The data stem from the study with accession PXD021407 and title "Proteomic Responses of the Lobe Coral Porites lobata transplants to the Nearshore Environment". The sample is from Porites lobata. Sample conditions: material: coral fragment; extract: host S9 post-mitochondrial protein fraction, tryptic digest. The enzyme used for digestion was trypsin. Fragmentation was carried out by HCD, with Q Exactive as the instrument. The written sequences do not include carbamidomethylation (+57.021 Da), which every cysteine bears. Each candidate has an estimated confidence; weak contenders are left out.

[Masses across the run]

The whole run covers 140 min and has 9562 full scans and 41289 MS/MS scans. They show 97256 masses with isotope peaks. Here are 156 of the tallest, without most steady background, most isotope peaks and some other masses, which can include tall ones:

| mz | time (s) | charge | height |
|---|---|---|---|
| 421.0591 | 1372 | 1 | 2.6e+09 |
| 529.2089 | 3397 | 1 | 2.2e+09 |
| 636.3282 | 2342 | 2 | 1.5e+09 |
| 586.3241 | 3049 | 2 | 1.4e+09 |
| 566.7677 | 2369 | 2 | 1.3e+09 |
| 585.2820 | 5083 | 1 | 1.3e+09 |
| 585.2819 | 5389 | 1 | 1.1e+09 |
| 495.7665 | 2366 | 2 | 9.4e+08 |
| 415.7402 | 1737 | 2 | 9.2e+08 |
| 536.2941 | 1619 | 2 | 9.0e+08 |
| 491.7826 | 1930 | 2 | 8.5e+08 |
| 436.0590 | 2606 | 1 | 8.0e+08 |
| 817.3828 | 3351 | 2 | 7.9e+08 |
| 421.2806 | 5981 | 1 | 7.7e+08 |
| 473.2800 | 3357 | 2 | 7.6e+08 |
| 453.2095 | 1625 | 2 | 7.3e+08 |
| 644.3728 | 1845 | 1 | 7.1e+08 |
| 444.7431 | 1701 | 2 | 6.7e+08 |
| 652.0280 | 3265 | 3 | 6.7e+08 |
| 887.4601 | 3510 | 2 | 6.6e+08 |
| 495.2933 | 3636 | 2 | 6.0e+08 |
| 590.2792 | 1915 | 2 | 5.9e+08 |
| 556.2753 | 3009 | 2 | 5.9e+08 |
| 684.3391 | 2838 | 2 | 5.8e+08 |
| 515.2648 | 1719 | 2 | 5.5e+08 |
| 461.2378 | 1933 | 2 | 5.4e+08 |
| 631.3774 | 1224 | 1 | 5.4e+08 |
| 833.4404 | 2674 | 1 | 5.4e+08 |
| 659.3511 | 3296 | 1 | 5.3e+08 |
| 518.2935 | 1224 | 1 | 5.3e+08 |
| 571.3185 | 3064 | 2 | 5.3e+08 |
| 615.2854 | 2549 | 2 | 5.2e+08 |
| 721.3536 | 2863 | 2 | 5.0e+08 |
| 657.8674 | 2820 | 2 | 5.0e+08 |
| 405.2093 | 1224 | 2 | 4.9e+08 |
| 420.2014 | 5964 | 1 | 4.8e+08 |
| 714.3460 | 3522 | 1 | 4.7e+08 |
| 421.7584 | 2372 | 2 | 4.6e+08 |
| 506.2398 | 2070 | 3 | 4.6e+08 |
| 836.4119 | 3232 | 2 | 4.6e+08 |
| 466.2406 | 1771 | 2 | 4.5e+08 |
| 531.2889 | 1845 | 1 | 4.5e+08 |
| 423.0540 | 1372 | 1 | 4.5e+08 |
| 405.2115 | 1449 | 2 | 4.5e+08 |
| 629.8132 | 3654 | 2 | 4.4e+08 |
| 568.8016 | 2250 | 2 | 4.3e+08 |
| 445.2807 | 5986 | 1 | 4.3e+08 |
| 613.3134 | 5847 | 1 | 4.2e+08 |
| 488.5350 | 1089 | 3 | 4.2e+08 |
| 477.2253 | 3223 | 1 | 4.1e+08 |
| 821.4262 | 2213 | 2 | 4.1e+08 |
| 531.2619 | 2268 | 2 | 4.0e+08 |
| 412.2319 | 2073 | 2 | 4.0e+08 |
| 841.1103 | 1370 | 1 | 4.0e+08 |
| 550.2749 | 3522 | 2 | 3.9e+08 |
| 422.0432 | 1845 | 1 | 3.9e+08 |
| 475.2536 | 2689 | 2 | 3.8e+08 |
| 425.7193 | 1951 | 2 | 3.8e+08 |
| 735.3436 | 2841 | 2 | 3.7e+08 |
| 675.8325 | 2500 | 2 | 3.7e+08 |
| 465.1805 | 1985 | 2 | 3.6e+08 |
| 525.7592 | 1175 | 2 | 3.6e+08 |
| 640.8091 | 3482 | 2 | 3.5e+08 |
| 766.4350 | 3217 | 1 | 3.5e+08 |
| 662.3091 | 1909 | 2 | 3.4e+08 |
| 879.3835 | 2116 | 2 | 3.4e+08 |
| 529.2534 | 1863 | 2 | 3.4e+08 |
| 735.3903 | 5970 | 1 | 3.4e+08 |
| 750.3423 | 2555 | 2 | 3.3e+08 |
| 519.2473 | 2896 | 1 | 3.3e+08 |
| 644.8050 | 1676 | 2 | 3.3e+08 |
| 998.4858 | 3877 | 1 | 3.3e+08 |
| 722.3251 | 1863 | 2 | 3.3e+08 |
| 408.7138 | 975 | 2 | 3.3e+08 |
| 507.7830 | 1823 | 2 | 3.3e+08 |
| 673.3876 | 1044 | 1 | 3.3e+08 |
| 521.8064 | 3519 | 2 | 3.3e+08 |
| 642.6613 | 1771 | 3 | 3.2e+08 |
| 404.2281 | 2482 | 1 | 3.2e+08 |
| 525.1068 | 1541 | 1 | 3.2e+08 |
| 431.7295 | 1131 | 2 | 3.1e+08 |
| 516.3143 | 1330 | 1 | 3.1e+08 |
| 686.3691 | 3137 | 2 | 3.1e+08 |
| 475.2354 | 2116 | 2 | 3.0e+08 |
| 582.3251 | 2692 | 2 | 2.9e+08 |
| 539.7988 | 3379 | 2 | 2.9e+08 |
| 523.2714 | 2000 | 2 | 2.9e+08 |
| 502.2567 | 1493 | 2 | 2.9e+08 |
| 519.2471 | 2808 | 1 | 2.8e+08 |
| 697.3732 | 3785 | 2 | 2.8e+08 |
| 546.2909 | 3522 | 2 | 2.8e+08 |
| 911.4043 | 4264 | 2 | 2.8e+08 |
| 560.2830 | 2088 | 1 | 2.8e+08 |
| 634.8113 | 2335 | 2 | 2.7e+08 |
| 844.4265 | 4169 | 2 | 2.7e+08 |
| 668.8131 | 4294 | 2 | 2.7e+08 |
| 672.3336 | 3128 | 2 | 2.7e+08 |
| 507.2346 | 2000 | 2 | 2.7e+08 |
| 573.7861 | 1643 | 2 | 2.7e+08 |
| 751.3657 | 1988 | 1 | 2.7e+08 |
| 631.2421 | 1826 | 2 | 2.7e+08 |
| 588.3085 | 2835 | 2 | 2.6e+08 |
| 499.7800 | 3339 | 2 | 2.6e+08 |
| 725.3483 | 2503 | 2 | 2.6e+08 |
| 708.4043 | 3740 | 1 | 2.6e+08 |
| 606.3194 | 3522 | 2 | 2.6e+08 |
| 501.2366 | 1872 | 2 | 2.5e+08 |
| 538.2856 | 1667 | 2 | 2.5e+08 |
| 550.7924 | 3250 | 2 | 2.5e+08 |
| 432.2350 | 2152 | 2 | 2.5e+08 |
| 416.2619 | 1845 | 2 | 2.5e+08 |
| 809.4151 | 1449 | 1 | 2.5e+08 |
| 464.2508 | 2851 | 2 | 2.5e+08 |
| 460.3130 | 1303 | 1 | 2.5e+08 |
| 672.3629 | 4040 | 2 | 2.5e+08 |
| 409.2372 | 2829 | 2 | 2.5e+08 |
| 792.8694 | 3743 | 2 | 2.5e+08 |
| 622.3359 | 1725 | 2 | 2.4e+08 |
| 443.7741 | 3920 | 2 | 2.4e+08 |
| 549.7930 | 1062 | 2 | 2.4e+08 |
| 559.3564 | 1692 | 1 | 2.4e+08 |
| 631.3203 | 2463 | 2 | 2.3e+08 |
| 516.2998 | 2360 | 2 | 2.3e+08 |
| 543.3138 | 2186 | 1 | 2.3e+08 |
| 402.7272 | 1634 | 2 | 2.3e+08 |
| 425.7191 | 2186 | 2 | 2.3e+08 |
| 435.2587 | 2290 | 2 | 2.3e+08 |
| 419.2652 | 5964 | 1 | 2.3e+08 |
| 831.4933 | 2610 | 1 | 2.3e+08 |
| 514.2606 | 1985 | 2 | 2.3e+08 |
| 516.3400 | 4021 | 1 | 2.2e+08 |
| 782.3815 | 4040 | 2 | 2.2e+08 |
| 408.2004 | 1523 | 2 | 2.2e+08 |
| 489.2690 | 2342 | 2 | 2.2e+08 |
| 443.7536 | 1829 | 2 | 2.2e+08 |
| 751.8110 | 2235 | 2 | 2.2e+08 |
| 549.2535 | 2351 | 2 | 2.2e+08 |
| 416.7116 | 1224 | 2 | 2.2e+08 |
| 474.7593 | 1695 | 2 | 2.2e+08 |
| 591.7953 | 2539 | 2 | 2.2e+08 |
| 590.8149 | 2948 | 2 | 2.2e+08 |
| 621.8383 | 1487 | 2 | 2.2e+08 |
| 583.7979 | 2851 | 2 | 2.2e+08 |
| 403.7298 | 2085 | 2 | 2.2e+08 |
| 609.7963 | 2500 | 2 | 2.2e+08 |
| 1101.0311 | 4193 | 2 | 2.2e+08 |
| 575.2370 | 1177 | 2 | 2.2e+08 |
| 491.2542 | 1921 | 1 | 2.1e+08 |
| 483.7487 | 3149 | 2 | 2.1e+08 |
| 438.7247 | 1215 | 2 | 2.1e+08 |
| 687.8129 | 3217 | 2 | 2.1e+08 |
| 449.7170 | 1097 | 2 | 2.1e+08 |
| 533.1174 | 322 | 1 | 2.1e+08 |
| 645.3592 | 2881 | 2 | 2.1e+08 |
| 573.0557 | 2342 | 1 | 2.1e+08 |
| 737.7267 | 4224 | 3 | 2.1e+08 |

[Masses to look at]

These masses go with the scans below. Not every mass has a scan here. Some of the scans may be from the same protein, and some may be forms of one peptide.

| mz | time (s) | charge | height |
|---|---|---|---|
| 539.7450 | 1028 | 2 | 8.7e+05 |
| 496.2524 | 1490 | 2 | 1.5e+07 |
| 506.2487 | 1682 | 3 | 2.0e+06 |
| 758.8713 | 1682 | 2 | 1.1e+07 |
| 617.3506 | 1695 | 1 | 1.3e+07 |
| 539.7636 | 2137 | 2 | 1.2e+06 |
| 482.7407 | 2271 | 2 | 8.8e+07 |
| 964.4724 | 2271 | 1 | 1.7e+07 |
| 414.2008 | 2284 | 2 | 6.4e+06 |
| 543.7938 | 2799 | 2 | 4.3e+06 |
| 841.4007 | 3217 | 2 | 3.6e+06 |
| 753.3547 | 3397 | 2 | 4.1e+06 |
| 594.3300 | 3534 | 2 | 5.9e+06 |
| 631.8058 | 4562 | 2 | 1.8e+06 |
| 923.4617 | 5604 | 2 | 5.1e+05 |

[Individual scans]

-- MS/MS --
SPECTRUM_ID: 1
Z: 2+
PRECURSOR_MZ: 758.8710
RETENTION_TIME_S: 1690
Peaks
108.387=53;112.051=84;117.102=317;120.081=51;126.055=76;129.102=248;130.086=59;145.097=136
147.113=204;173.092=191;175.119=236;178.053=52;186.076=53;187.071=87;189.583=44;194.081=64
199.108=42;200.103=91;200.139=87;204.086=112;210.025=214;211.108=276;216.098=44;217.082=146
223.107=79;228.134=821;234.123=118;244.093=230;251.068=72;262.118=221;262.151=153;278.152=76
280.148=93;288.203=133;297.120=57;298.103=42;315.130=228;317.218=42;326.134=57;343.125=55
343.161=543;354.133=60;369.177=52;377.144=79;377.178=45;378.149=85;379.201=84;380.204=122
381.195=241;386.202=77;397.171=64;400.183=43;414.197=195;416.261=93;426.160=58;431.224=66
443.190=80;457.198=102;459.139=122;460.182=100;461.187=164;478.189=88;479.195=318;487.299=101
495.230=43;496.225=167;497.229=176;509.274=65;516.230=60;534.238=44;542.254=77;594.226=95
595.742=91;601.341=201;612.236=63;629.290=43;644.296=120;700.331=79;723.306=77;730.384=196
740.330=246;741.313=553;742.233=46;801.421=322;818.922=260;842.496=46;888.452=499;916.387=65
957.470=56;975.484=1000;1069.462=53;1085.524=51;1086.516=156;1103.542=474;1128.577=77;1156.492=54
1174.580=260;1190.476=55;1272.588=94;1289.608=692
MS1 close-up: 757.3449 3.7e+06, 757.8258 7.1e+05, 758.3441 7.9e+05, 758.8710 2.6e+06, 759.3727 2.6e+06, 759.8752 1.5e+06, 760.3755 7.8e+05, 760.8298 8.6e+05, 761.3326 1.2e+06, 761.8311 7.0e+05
Assigned peaks: y1 +R = 175.119 | y2 +L = 288.203 | y3 +Q = 416.261 | y4 +A = 487.299 | y5 +N = 601.341 | y6 +E = 730.384 | y7 +A = 801.421 | y8 +S = 888.452 | y9 +S = 975.484 | y10 +Q = 1103.542 | y11 +A = 1174.580 | y12 +D = 1289.608 | b2 +VQ = 228.134 | b3 +D = 343.161 | b4 +A = 414.197 | b5 +Q = 542.254 | b6 +S = 629.290 | y9-H2O = 957.470 | y10-H2O = 1085.524 | y10-NH3 = 1086.516 | y12-NH3 = 1272.588 | y13-H2O 2+ = 700.331 | b2-NH3 = 211.108 | b3-NH3 = 326.134 | b4-NH3 = 397.171 | a2 = 200.139 | a4 = 386.202 | internal DA = 187.071 | internal AQ = 200.103 | internal QS = 216.098 | internal QD = 244.093 | internal QDA = 315.130 | internal QDAQ = 443.190
Top hit: VQDAQSSAENAQLR (99%)
From: Tropomyosin (PLOB_00017817, A0ABN8NG79)

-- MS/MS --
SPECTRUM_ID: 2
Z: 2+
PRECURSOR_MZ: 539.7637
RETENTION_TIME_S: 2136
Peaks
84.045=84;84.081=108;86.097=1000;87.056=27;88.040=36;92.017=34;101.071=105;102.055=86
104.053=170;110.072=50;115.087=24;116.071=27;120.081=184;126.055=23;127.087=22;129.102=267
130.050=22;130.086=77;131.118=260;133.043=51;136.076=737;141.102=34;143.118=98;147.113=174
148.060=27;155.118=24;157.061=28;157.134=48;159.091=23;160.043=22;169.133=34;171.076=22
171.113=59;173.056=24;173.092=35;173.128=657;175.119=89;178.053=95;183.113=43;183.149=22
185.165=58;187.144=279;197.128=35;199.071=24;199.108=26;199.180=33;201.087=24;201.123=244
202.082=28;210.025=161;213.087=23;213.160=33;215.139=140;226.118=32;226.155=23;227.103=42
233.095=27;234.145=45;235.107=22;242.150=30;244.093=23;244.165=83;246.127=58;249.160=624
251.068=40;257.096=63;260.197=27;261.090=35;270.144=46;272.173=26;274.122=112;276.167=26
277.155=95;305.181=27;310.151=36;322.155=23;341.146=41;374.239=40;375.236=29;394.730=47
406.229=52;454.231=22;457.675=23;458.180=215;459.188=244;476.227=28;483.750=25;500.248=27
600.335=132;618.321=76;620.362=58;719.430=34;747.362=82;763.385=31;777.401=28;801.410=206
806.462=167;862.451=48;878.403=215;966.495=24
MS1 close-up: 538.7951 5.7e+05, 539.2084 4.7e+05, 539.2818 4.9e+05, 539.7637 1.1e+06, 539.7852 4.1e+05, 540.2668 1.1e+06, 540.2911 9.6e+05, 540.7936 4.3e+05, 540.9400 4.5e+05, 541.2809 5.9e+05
Assigned peaks: y1 +R = 175.119 | y3 +LS = 375.236 | y5 +NE = 618.321 | y6 +E = 747.362 | y7 +M = 878.403 | b2 +TV = 201.123 | b2-H2O = 183.113 | a2 = 173.128 | immonium E-H2O = 84.045 | immonium L/I = 86.097 | immonium N = 87.056 | immonium E = 102.055 | immonium M = 104.053
Top hit: TVMENELSR (65%); other (35%)
From: Tropomyosin (PLOB_00017817, A0ABN8NG79), if the peptide is right

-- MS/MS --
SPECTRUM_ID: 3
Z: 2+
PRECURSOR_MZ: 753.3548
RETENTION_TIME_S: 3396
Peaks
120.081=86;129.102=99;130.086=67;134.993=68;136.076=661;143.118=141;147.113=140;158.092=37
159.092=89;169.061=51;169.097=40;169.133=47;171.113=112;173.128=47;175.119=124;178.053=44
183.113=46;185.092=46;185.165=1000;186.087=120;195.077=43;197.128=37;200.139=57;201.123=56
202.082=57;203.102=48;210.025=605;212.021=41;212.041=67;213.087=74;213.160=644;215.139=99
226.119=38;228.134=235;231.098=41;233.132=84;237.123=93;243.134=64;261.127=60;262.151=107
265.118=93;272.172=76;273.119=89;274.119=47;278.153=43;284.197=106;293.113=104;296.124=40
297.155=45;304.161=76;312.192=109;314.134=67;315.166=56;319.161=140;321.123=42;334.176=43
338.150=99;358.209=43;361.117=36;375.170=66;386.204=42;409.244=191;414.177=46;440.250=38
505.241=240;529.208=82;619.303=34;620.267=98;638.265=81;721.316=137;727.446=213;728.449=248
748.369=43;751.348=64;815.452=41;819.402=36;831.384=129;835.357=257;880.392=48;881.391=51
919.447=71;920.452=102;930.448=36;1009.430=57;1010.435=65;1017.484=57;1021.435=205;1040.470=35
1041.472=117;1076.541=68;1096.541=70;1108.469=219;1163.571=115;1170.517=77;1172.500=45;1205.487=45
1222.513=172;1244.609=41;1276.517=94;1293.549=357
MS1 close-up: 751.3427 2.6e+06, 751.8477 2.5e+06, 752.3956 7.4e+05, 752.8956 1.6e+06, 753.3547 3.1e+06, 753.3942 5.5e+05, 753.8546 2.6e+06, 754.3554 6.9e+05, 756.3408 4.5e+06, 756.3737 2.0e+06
Assigned peaks: y1 +K = 147.113 | y3 +GD = 319.161 | y4 +W = 505.241 | y5 +D = 620.267 | y6 +T = 721.316 | y7 +N = 835.357 | y8 +W = 1021.435 | y9 +S = 1108.469 | y10 +N = 1222.513 | y11 +A = 1293.549 | b2 +LV = 213.160 | b3 +A = 284.197 | y1-H2O = 129.102 | y1-NH3 = 130.086 | y10-NH3 = 1205.487 | y11-NH3 = 1276.517 | b10-NH3 = 1170.517 | a2 = 185.165 | internal ANS = 273.119 | immonium W = 159.092
Top hit: LVANSWNTDWGDK (99%)
From: Peptidase C1A papain C-terminal domain-containing protein (PLOB_00009444, A0ABN8QQJ6)

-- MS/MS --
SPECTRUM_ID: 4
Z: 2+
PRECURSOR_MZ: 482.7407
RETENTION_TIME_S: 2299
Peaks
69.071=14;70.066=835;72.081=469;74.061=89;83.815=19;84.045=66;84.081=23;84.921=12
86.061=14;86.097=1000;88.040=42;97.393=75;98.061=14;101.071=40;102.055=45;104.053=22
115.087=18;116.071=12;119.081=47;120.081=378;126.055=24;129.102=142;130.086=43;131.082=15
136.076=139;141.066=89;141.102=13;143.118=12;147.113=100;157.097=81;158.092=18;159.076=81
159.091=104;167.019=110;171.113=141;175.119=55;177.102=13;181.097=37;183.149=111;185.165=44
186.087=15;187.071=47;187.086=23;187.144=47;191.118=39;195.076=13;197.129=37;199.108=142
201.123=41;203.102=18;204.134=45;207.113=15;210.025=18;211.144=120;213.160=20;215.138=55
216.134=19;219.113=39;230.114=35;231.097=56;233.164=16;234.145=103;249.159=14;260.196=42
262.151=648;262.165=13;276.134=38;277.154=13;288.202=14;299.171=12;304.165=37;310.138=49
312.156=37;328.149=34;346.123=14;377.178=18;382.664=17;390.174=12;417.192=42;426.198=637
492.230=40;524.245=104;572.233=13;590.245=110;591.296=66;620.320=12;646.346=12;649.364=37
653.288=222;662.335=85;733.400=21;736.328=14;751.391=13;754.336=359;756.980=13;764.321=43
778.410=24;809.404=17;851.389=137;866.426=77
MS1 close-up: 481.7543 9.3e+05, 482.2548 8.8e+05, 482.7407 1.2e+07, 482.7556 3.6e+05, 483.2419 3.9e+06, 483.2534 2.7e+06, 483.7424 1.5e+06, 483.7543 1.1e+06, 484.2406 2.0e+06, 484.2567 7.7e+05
Assigned peaks: y1 +R = 175.119 | y2 +S = 262.151 | y3 +D = 377.178 | y4 +F = 524.245 | y5 +E = 653.288 | y6 +T = 754.336 | y7 +P = 851.389 | y7 2+ = 426.198 | b2 +IP = 211.144 | y1-NH3 = 158.092 | y6-H2O = 736.328 | y7-H2O 2+ = 417.192 | a2 = 183.149 | internal PT-CO = 171.113 | internal PT-H2O = 181.097 | internal PT = 199.108 | internal TE-CO = 203.102 | internal TE = 231.097 | internal PTE-H2O = 310.138 | internal PTE = 328.149 | internal PTEFD = 590.245 | immonium P = 70.066 | immonium T = 74.061 | immonium E-H2O = 84.045 | immonium L/I = 86.097 | immonium D = 88.040 | immonium E = 102.055 | immonium F = 120.081
Top hit: IPTEFDSR (98%)
From: Peptidase C1A papain C-terminal domain-containing protein (PLOB_00009444, A0ABN8QQJ6)
Likely also present: VGFAVEESK [z=2] - y1 = 147.113 | b2 = 157.097 | y2 = 234.145 | b3 = 304.165 | y4 = 492.230 | y5 = 591.296 | y6 = 662.335 | y7 = 809.404 | y8 = 866.426

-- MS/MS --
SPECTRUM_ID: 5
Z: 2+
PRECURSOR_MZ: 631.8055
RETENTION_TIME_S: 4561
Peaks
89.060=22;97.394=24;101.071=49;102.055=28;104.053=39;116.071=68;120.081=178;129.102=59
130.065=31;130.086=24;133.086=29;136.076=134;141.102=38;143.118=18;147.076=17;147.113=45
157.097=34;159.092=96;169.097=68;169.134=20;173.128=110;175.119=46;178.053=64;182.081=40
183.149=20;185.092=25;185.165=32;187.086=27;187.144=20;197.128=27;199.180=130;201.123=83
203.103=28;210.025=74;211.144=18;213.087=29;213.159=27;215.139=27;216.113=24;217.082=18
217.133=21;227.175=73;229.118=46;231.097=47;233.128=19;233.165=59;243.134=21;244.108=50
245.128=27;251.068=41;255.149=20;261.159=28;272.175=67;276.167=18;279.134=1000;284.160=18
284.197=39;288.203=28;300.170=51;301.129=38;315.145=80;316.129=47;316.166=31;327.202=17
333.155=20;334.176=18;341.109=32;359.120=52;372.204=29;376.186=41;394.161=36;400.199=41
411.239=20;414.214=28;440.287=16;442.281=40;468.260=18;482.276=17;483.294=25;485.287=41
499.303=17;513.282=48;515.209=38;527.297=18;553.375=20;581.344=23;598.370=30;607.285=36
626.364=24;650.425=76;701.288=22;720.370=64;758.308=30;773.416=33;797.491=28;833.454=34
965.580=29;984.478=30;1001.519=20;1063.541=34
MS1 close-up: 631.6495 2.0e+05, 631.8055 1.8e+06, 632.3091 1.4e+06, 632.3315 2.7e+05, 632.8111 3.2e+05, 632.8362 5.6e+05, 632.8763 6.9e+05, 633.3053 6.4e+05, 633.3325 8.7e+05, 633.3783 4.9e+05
Assigned peaks: y1 +Y = 182.081 | y2 +P = 279.134 | y3 +D = 394.161 | b2 +IL = 227.175 | b3 +G = 284.197 | b5 +WG = 527.297 | b6 +V = 626.364 | b10 = 984.478 | a2 = 199.180 | a5 = 499.303 | a6 = 598.370 | internal GWG = 301.129 | internal EGGD = 359.120 | internal GWGV = 400.199 | internal LGWG = 414.214 | immonium E = 102.055 | immonium Y = 136.076 | immonium W = 159.092
Top hit: ILGWGVEGGDPY (99%)
From: Peptidase C1A papain C-terminal domain-containing protein (PLOB_00009444, A0ABN8QQJ6)

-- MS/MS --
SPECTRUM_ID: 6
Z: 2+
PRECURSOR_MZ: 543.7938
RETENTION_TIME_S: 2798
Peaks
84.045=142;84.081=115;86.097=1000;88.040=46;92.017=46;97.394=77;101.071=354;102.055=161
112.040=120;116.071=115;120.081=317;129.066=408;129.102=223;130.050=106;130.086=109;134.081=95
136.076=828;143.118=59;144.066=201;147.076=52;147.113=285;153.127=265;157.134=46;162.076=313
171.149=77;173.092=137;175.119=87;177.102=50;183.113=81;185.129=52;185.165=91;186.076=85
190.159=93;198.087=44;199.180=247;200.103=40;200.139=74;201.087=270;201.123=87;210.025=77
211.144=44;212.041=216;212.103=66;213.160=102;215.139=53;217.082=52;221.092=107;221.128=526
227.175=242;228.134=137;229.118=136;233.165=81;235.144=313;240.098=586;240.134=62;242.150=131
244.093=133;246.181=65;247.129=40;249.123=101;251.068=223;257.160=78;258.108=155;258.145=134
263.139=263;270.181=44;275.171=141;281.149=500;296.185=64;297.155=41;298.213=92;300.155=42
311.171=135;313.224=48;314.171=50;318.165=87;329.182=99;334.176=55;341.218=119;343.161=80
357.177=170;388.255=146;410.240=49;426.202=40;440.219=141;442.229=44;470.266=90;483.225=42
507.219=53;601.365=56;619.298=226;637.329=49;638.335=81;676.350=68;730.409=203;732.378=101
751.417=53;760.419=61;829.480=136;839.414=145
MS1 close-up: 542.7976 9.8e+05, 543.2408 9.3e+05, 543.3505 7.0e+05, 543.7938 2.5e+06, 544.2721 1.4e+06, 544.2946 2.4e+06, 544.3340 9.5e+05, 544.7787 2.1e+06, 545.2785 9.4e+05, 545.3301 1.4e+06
Assigned peaks: y1 +K = 147.113 | y2 +Q = 275.171 | y3 +I = 388.255 | y5 +NV = 601.365 | y6 +E = 730.409 | y7 +V = 829.480 | b1 +(+42.01)-S = 130.050 | b2 +Q = 258.108 | b3 +V = 357.177 | y1-H2O = 129.102 | y1-NH3 = 130.086 | y2-H2O = 257.160 | y2-NH3 = 258.145 | y8-H2O 2+ = 470.266 | b2-H2O = 240.098 | a1 = 102.055 | a3 = 329.182 | internal VIQ = 341.218 | internal VEN = 343.161 | internal VENV = 442.229 | immonium E-H2O = 84.045 | immonium K-NH3 = 84.081 | immonium L/I = 86.097 | immonium Q = 101.071
Top hit: (+42.01)-SQVENVIQK (99%)
From: Tropomyosin (PLOB_00017817, A0ABN8NG79)

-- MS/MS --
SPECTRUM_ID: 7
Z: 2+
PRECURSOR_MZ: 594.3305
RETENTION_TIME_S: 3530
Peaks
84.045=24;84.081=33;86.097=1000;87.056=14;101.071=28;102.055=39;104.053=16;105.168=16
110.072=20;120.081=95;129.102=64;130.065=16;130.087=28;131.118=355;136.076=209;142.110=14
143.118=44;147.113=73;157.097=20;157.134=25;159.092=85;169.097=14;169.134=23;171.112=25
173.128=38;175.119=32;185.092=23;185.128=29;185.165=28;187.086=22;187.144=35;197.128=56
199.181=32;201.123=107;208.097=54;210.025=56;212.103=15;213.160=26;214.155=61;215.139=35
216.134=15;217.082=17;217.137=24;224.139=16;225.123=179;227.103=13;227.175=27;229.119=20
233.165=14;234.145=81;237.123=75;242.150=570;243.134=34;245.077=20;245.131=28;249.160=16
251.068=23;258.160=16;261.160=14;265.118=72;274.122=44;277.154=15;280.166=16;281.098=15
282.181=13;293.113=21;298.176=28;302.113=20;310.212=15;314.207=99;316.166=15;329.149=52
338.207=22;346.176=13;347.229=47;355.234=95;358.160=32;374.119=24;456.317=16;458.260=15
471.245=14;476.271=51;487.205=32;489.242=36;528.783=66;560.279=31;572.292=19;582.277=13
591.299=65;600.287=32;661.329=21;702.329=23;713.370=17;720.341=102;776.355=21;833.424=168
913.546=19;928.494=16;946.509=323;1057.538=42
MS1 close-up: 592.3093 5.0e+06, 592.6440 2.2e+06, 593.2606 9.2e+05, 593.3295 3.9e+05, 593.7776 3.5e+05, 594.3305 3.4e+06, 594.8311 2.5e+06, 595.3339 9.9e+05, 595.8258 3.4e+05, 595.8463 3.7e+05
Assigned peaks: y1 +K = 147.113 | y2 +S = 234.145 | y3 +L = 347.229 | y4 +E = 476.271 | y5 +D = 591.299 | y6 +E = 720.341 | y7 +L = 833.424 | y8 +L = 946.509 | b2 +LQ = 242.150 | b3 +L = 355.234 | y1-H2O = 129.102 | y1-NH3 = 130.087 | y2-H2O = 216.134 | y4-H2O = 458.260 | y6-H2O = 702.329 | y8-H2O = 928.494 | y9-NH3 = 1057.538 | y9-H2O 2+ = 528.783 | b2-H2O = 224.139 | b2-NH3 = 225.123 | b3-NH3 = 338.207 | a2 = 214.155 | internal LS-CO = 173.128 | internal LL-CO = 199.181 | internal LS = 201.123 | internal LE-CO = 215.139 | internal ED-CO = 217.082 | internal LL = 227.175 | internal LE = 243.134 | internal ED = 245.077 | internal LED = 358.160 | internal EDE = 374.119 | internal LLED = 471.245 | internal LEDE = 487.205 | immonium E-H2O = 84.045 | immonium K-NH3 = 84.081 | immonium L/I = 86.097 | immonium Q = 101.071 | immonium E = 102.055
Top hit: LQLLEDELSK (99%)
From: Tropomyosin (PLOB_00017817, A0ABN8NG79)

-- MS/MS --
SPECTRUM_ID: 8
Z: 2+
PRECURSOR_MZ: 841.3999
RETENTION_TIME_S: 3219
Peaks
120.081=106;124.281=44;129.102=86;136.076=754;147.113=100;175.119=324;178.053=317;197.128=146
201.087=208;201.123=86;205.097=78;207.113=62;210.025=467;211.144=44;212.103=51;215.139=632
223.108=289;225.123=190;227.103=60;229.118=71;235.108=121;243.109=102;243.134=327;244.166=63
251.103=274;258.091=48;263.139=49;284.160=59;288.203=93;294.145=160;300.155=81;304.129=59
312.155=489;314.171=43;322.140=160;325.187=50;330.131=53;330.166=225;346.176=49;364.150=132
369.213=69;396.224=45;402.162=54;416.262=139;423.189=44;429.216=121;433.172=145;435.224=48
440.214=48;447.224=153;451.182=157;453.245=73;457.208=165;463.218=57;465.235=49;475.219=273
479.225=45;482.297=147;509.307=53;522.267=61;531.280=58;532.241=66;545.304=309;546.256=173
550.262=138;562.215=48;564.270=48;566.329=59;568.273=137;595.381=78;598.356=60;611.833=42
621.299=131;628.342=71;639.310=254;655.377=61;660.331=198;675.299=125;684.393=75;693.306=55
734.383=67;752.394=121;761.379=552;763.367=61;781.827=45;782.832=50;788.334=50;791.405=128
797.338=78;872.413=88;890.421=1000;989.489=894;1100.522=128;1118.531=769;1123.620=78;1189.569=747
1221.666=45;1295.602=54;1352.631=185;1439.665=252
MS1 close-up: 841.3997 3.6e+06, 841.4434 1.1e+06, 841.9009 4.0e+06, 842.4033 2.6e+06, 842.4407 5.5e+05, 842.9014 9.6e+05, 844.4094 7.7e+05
Assigned peaks: y1 +R = 175.119 | y2 +L = 288.203 | y3 +Q = 416.262 | y4 +E = 545.304 | y5 +D = 660.331 | y6 +T = 761.379 | y7 +E = 890.421 | y8 +V = 989.489 | y9 +E = 1118.531 | y10 +A = 1189.569 | y11 +Y = 1352.631 | y12 +S = 1439.665 | b2 +EL = 243.134 | b3 +S = 330.166 | b5 +YA = 564.270 | b6 +E = 693.306 | y7-H2O = 872.413 | y9-H2O = 1100.522 | b2-H2O = 225.123 | b3-H2O = 312.155 | b4-H2O = 475.219 | b5-H2O = 546.256 | b6-H2O = 675.299 | a2 = 215.139 | internal AE = 201.087 | internal LS = 201.123 | internal YA-CO = 207.113 | internal SY-CO = 223.108 | internal EV = 229.118 | internal YA = 235.108 | internal SY = 251.103 | internal AEV = 300.155 | internal SYA-H2O = 304.129 | internal SYA = 322.140 | internal YAE = 364.150 | internal LSYA = 435.224 | internal SYAE = 451.182 | internal YAEV = 463.218 | immonium Y = 136.076
Top hit: ELSYAEVETDEQLR (99%)
From: Tropomyosin (PLOB_00017817, A0ABN8NG79)

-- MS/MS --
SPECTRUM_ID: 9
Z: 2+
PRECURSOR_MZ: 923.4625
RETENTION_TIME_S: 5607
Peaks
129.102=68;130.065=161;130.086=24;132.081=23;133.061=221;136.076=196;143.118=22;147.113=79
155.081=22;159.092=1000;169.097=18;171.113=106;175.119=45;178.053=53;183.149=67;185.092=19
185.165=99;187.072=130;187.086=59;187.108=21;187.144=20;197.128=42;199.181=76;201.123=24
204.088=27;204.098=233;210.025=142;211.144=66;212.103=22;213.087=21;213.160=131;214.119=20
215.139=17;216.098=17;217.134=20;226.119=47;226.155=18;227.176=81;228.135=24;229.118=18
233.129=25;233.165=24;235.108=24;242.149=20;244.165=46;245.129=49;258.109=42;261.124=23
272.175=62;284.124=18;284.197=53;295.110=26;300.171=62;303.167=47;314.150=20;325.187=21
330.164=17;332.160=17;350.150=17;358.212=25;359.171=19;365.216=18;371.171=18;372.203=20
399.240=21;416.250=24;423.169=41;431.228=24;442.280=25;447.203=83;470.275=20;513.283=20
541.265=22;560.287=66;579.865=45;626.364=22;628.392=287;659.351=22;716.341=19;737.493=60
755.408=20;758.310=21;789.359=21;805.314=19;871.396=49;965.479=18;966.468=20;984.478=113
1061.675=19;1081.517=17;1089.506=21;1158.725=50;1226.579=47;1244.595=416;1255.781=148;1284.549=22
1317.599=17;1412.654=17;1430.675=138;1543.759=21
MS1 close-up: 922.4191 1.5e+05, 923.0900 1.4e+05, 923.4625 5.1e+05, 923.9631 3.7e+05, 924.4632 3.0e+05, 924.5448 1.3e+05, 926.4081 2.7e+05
Against scan 5, this peptide measures about 583.31 Da heavier. Shared peaks include scan 5's b2, b3, b6 and b10.
Assigned peaks: y1 +N = 133.061 | y2 +A = 204.098 | y3 +V = 303.167 | y4 +L = 416.250 | b2 +IL = 227.176 | b3 +G = 284.197 | b4 +W = 470.275 | b6 +GV = 626.364 | b7 +E = 755.408 | b10 +GGD = 984.478 | b12 +PY = 1244.595 | b13 +W = 1430.675 | b14 +L = 1543.759 | y2-NH3 = 187.072 | b10-H2O = 966.468 | b12-H2O = 1226.579 | b13-H2O = 1412.654 | a2 = 199.181 | a4 = 442.280 | internal LG-CO = 143.118 | internal LG = 171.113 | internal DP-CO = 185.092 | internal LV-CO = 185.165 | internal VE-CO = 201.123 | internal DP = 213.087 | internal LV = 213.160 | internal VE = 229.118 | internal PY-CO = 233.129 | internal PY = 261.124 | internal WL-CO = 272.175 | internal WL = 300.171 | internal YW = 350.150 | internal WLV = 399.240 | internal PYW = 447.203 | internal PYWL = 560.287 | internal PYWLV = 659.351 | immonium Y = 136.076 | immonium W = 159.092
Top hit: ILGWGVEGGDPYWLVAN (99%)
From: Peptidase C1A papain C-terminal domain-containing protein (PLOB_00009444, A0ABN8QQJ6)

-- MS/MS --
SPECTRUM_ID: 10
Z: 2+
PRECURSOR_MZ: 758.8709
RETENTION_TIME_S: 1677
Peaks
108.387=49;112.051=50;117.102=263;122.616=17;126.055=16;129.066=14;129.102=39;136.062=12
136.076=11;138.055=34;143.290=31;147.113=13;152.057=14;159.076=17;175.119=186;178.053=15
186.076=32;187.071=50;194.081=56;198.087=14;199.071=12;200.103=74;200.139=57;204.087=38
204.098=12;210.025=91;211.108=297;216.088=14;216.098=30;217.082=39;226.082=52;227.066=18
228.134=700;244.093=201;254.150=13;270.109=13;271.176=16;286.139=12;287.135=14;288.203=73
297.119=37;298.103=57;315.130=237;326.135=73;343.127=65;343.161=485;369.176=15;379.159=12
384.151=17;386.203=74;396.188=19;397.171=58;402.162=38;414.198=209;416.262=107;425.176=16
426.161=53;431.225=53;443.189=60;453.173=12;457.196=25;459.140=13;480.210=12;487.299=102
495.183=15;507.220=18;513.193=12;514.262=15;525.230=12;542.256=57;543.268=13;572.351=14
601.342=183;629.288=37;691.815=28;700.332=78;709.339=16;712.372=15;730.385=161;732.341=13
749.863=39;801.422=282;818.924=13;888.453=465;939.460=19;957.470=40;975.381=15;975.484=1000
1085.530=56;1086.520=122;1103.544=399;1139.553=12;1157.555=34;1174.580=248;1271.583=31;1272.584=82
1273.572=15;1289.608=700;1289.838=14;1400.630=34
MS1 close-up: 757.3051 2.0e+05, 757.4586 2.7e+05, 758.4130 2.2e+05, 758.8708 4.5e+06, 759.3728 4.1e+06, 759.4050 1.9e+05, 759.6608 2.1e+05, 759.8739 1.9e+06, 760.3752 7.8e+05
Same precursor as scan 1 and at about the same time. Recurring here: that scan's y5, y6, y7, y8, y9, y10, y11 and y12.
Assigned peaks: y1 +R = 175.119 | y2 +L = 288.203 | y3 +Q = 416.262 | y4 +A = 487.299 | y5 +N = 601.342 | y6 +E = 730.385 | y7 +A = 801.422 | y8 +S = 888.453 | y9 +S = 975.484 | y10 +Q = 1103.544 | y11 +A = 1174.580 | y12 +D = 1289.608 | y13 2+ +Q = 709.339 | b2 +VQ = 228.134 | b3 +D = 343.161 | b4 +A = 414.198 | b5 +Q = 542.256 | b6 +S = 629.288 | y2-NH3 = 271.176 | y6-H2O = 712.372 | y9-H2O = 957.470 | y10-H2O = 1085.530 | y10-NH3 = 1086.520 | y10-H2O 2+ = 543.268 | y11-NH3 = 1157.555 | y12-NH3 = 1272.584 | y13-NH3 = 1400.630 | y13-H2O 2+ = 700.332 | b2-NH3 = 211.108 | b3-NH3 = 326.135 | b4-H2O = 396.188 | b4-NH3 = 397.171 | b5-NH3 = 525.230 | a2 = 200.139 | a4 = 386.203 | a5 = 514.262 | precursor-H2O 2+ = 749.863 | internal SA = 159.076 | internal DA = 187.071 | internal QS-H2O = 198.087 | internal AQ = 200.103 | internal QS = 216.098 | internal QD = 244.093 | internal AQS = 287.135 | internal QDA = 315.130 | internal DAQS = 402.162 | internal QDAQ = 443.189
Top hit: VQDAQSSAENAQLR (99%)
From: Tropomyosin (PLOB_00017817, A0ABN8NG79)

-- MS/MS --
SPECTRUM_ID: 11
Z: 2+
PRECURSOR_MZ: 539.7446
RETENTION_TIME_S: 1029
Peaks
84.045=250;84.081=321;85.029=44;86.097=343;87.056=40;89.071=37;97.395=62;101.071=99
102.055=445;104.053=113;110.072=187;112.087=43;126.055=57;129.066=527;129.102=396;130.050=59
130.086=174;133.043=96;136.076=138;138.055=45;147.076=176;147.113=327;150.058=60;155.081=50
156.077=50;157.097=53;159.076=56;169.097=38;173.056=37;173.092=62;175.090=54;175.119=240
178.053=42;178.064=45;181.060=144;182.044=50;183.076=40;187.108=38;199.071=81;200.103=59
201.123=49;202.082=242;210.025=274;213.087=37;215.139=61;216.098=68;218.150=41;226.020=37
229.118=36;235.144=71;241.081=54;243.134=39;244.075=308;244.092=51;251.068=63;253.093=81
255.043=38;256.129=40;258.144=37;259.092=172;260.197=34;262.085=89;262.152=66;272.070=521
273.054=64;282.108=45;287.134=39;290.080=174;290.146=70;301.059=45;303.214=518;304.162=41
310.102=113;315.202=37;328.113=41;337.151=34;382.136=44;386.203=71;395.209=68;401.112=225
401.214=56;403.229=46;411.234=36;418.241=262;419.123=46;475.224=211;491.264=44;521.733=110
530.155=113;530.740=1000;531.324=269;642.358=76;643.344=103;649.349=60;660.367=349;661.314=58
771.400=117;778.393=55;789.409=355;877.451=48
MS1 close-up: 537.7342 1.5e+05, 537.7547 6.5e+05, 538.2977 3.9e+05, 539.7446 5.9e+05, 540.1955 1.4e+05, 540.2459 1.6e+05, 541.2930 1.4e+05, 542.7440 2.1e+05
Assigned peaks: y1 +K = 147.113 | y2 +R = 303.214 | y3 +D = 418.241 | y4 +I = 531.324 | y5 +E = 660.367 | y6 +E = 789.409 | y6 2+ = 395.209 | y7 2+ +C = 475.224 | b2 +EC = 290.080 | b3 +E = 419.123 | y1-H2O = 129.102 | y1-NH3 = 130.086 | y3-NH3 = 401.214 | y5-H2O = 642.358 | y5-NH3 = 643.344 | y6-H2O = 771.400 | y6-H2O 2+ = 386.203 | b2-H2O = 272.070 | b3-H2O = 401.112 | b4-H2O = 530.155 | a1 = 102.055 | a2 = 262.085 | precursor-H2O 2+ = 530.740 | internal ID-CO = 201.123 | internal EI-CO = 215.139 | internal ID = 229.118 | internal EE-H2O = 241.081 | internal EI = 243.134 | internal EE = 259.092 | immonium E-H2O = 84.045 | immonium K-NH3 = 84.081 | immonium L/I = 86.097 | immonium R-NH3 = 112.087 | immonium C(cam) = 133.043
Top hit: ECEEIDRK (99%)
From: Tropomyosin (PLOB_00017817, A0ABN8NG79)

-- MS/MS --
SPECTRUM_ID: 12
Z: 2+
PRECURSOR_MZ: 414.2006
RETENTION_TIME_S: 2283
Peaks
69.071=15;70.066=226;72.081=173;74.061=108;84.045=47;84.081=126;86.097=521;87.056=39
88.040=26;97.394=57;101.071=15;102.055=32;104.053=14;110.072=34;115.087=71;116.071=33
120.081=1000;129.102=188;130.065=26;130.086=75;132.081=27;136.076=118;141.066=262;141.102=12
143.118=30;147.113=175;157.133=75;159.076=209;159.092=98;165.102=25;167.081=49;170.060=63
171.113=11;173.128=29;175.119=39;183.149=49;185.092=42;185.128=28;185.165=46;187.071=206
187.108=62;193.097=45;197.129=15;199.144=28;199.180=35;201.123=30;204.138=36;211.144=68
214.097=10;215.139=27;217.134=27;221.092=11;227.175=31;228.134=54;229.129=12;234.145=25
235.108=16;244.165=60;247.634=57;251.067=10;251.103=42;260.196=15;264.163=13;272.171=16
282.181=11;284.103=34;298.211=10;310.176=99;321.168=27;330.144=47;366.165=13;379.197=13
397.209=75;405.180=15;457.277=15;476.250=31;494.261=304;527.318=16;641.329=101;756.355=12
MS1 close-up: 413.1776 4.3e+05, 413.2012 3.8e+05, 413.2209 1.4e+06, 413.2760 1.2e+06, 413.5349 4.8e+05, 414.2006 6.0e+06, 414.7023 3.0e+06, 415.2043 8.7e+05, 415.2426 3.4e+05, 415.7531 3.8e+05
Assigned peaks: y1 +K = 147.113 | y2 +Y = 310.176 | y3 +S = 397.209 | y4 +P = 494.261 | y4 2+ = 247.634 | y5 +F = 641.329 | y5 2+ = 321.168 | y6 +D = 756.355 | b2 +AD = 187.071 | y1-H2O = 129.102 | y1-NH3 = 130.086 | y3-H2O = 379.197 | y4-H2O = 476.250 | a2 = 159.076 | internal PS-H2O = 167.081 | internal PS = 185.092 | internal SY = 251.103 | immonium P = 70.066 | immonium K-NH3 = 84.081 | immonium D = 88.040 | immonium F = 120.081 | immonium Y = 136.076
Top hit: ADFPSYK (99%)
From: Peptidase C1A papain C-terminal domain-containing protein (PLOB_00009444, A0ABN8QQJ6)

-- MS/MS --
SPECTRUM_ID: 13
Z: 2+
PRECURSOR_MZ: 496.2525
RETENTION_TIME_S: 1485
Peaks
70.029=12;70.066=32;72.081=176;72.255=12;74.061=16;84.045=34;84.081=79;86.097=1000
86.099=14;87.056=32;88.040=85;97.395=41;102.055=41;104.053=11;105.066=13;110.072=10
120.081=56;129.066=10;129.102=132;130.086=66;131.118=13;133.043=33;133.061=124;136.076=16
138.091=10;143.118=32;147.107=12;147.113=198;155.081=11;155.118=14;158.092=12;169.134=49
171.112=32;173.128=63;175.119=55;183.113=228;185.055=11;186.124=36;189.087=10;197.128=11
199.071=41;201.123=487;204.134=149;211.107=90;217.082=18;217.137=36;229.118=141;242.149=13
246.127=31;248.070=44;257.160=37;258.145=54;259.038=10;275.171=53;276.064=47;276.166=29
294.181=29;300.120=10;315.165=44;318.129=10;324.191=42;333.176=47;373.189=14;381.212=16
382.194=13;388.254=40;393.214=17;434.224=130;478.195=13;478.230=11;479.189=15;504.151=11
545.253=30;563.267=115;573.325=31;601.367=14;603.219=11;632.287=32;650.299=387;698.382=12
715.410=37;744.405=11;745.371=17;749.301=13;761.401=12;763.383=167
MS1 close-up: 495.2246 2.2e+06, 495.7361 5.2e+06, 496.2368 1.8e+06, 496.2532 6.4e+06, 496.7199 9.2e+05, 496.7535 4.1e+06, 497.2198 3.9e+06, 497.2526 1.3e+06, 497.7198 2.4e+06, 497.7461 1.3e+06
Assigned peaks: y1 +K = 147.113 | y2 +G = 204.134 | y3 +E = 333.176 | y4 +T = 434.224 | y5 +E = 563.267 | y6 +S = 650.299 | y7 +L = 763.383 | y7 2+ = 382.194 | b2 +EV = 229.118 | y1-H2O = 129.102 | y1-NH3 = 130.086 | y2-H2O = 186.124 | y3-H2O = 315.165 | y5-H2O = 545.253 | y6-H2O = 632.287 | y7-H2O = 745.371 | y7-H2O 2+ = 373.189 | b2-H2O = 211.107 | b3-H2O = 324.191 | a1 = 102.055 | a2 = 201.123 | internal SE-CO = 189.087 | internal SE-H2O = 199.071 | internal SE = 217.082 | internal SET-H2O = 300.120 | internal SET = 318.129 | immonium V = 72.081 | immonium T = 74.061 | immonium E-H2O = 84.045 | immonium K-NH3 = 84.081 | immonium L/I = 86.097
Top hit: EVLSETEGK (99%)
From: Tropomyosin (PLOB_00017817, A0ABN8NG79)

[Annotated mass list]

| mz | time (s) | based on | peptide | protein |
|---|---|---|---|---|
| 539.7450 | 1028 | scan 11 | ECEEIDRK | Tropomyosin (A0ABN8NG79) |
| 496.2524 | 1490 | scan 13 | EVLSETEGK | Tropomyosin (A0ABN8NG79) |
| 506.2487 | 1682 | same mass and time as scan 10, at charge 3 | VQDAQSSAENAQLR | Tropomyosin (A0ABN8NG79) |
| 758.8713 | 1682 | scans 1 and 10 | VQDAQSSAENAQLR | Tropomyosin (A0ABN8NG79) |
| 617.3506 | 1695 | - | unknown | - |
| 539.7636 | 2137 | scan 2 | TVMENELSR (uncertain) | Tropomyosin (A0ABN8NG79), if the peptide is right |
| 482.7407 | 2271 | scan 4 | IPTEFDSR | Peptidase C1A papain C-terminal domain-containing protein (A0ABN8QQJ6) |
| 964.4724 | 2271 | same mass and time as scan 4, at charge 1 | IPTEFDSR | Peptidase C1A papain C-terminal domain-containing protein (A0ABN8QQJ6) |
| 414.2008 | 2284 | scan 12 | ADFPSYK | Peptidase C1A papain C-terminal domain-containing protein (A0ABN8QQJ6) |
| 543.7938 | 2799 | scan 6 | (+42.01)-SQVENVIQK | Tropomyosin (A0ABN8NG79) |
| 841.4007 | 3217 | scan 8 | ELSYAEVETDEQLR | Tropomyosin (A0ABN8NG79) |
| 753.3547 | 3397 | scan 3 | LVANSWNTDWGDK | Peptidase C1A papain C-terminal domain-containing protein (A0ABN8QQJ6) |
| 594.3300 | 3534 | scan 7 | LQLLEDELSK | Tropomyosin (A0ABN8NG79) |
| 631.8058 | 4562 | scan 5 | ILGWGVEGGDPY | Peptidase C1A papain C-terminal domain-containing protein (A0ABN8QQJ6) |
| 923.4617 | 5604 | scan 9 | ILGWGVEGGDPYWLVAN | Peptidase C1A papain C-terminal domain-containing protein (A0ABN8QQJ6) |

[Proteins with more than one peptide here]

- Scans 1, 6, 7, 8, 10, 11 and 13: 6 peptides of Tropomyosin (PLOB_00017817, A0ABN8NG79). These scans cover residues 2-10, 62-70, 90-103, 109-122, 186-195 and 199-206 of its 242 residues. Scan 2 may belong here too.
- Scans 3, 4, 5, 9 and 12: 5 peptides of Peptidase C1A papain C-terminal domain-containing protein (PLOB_00009444, A0ABN8QQJ6). These scans cover residues 85-92, 261-267 and 286-311 of its 346 residues.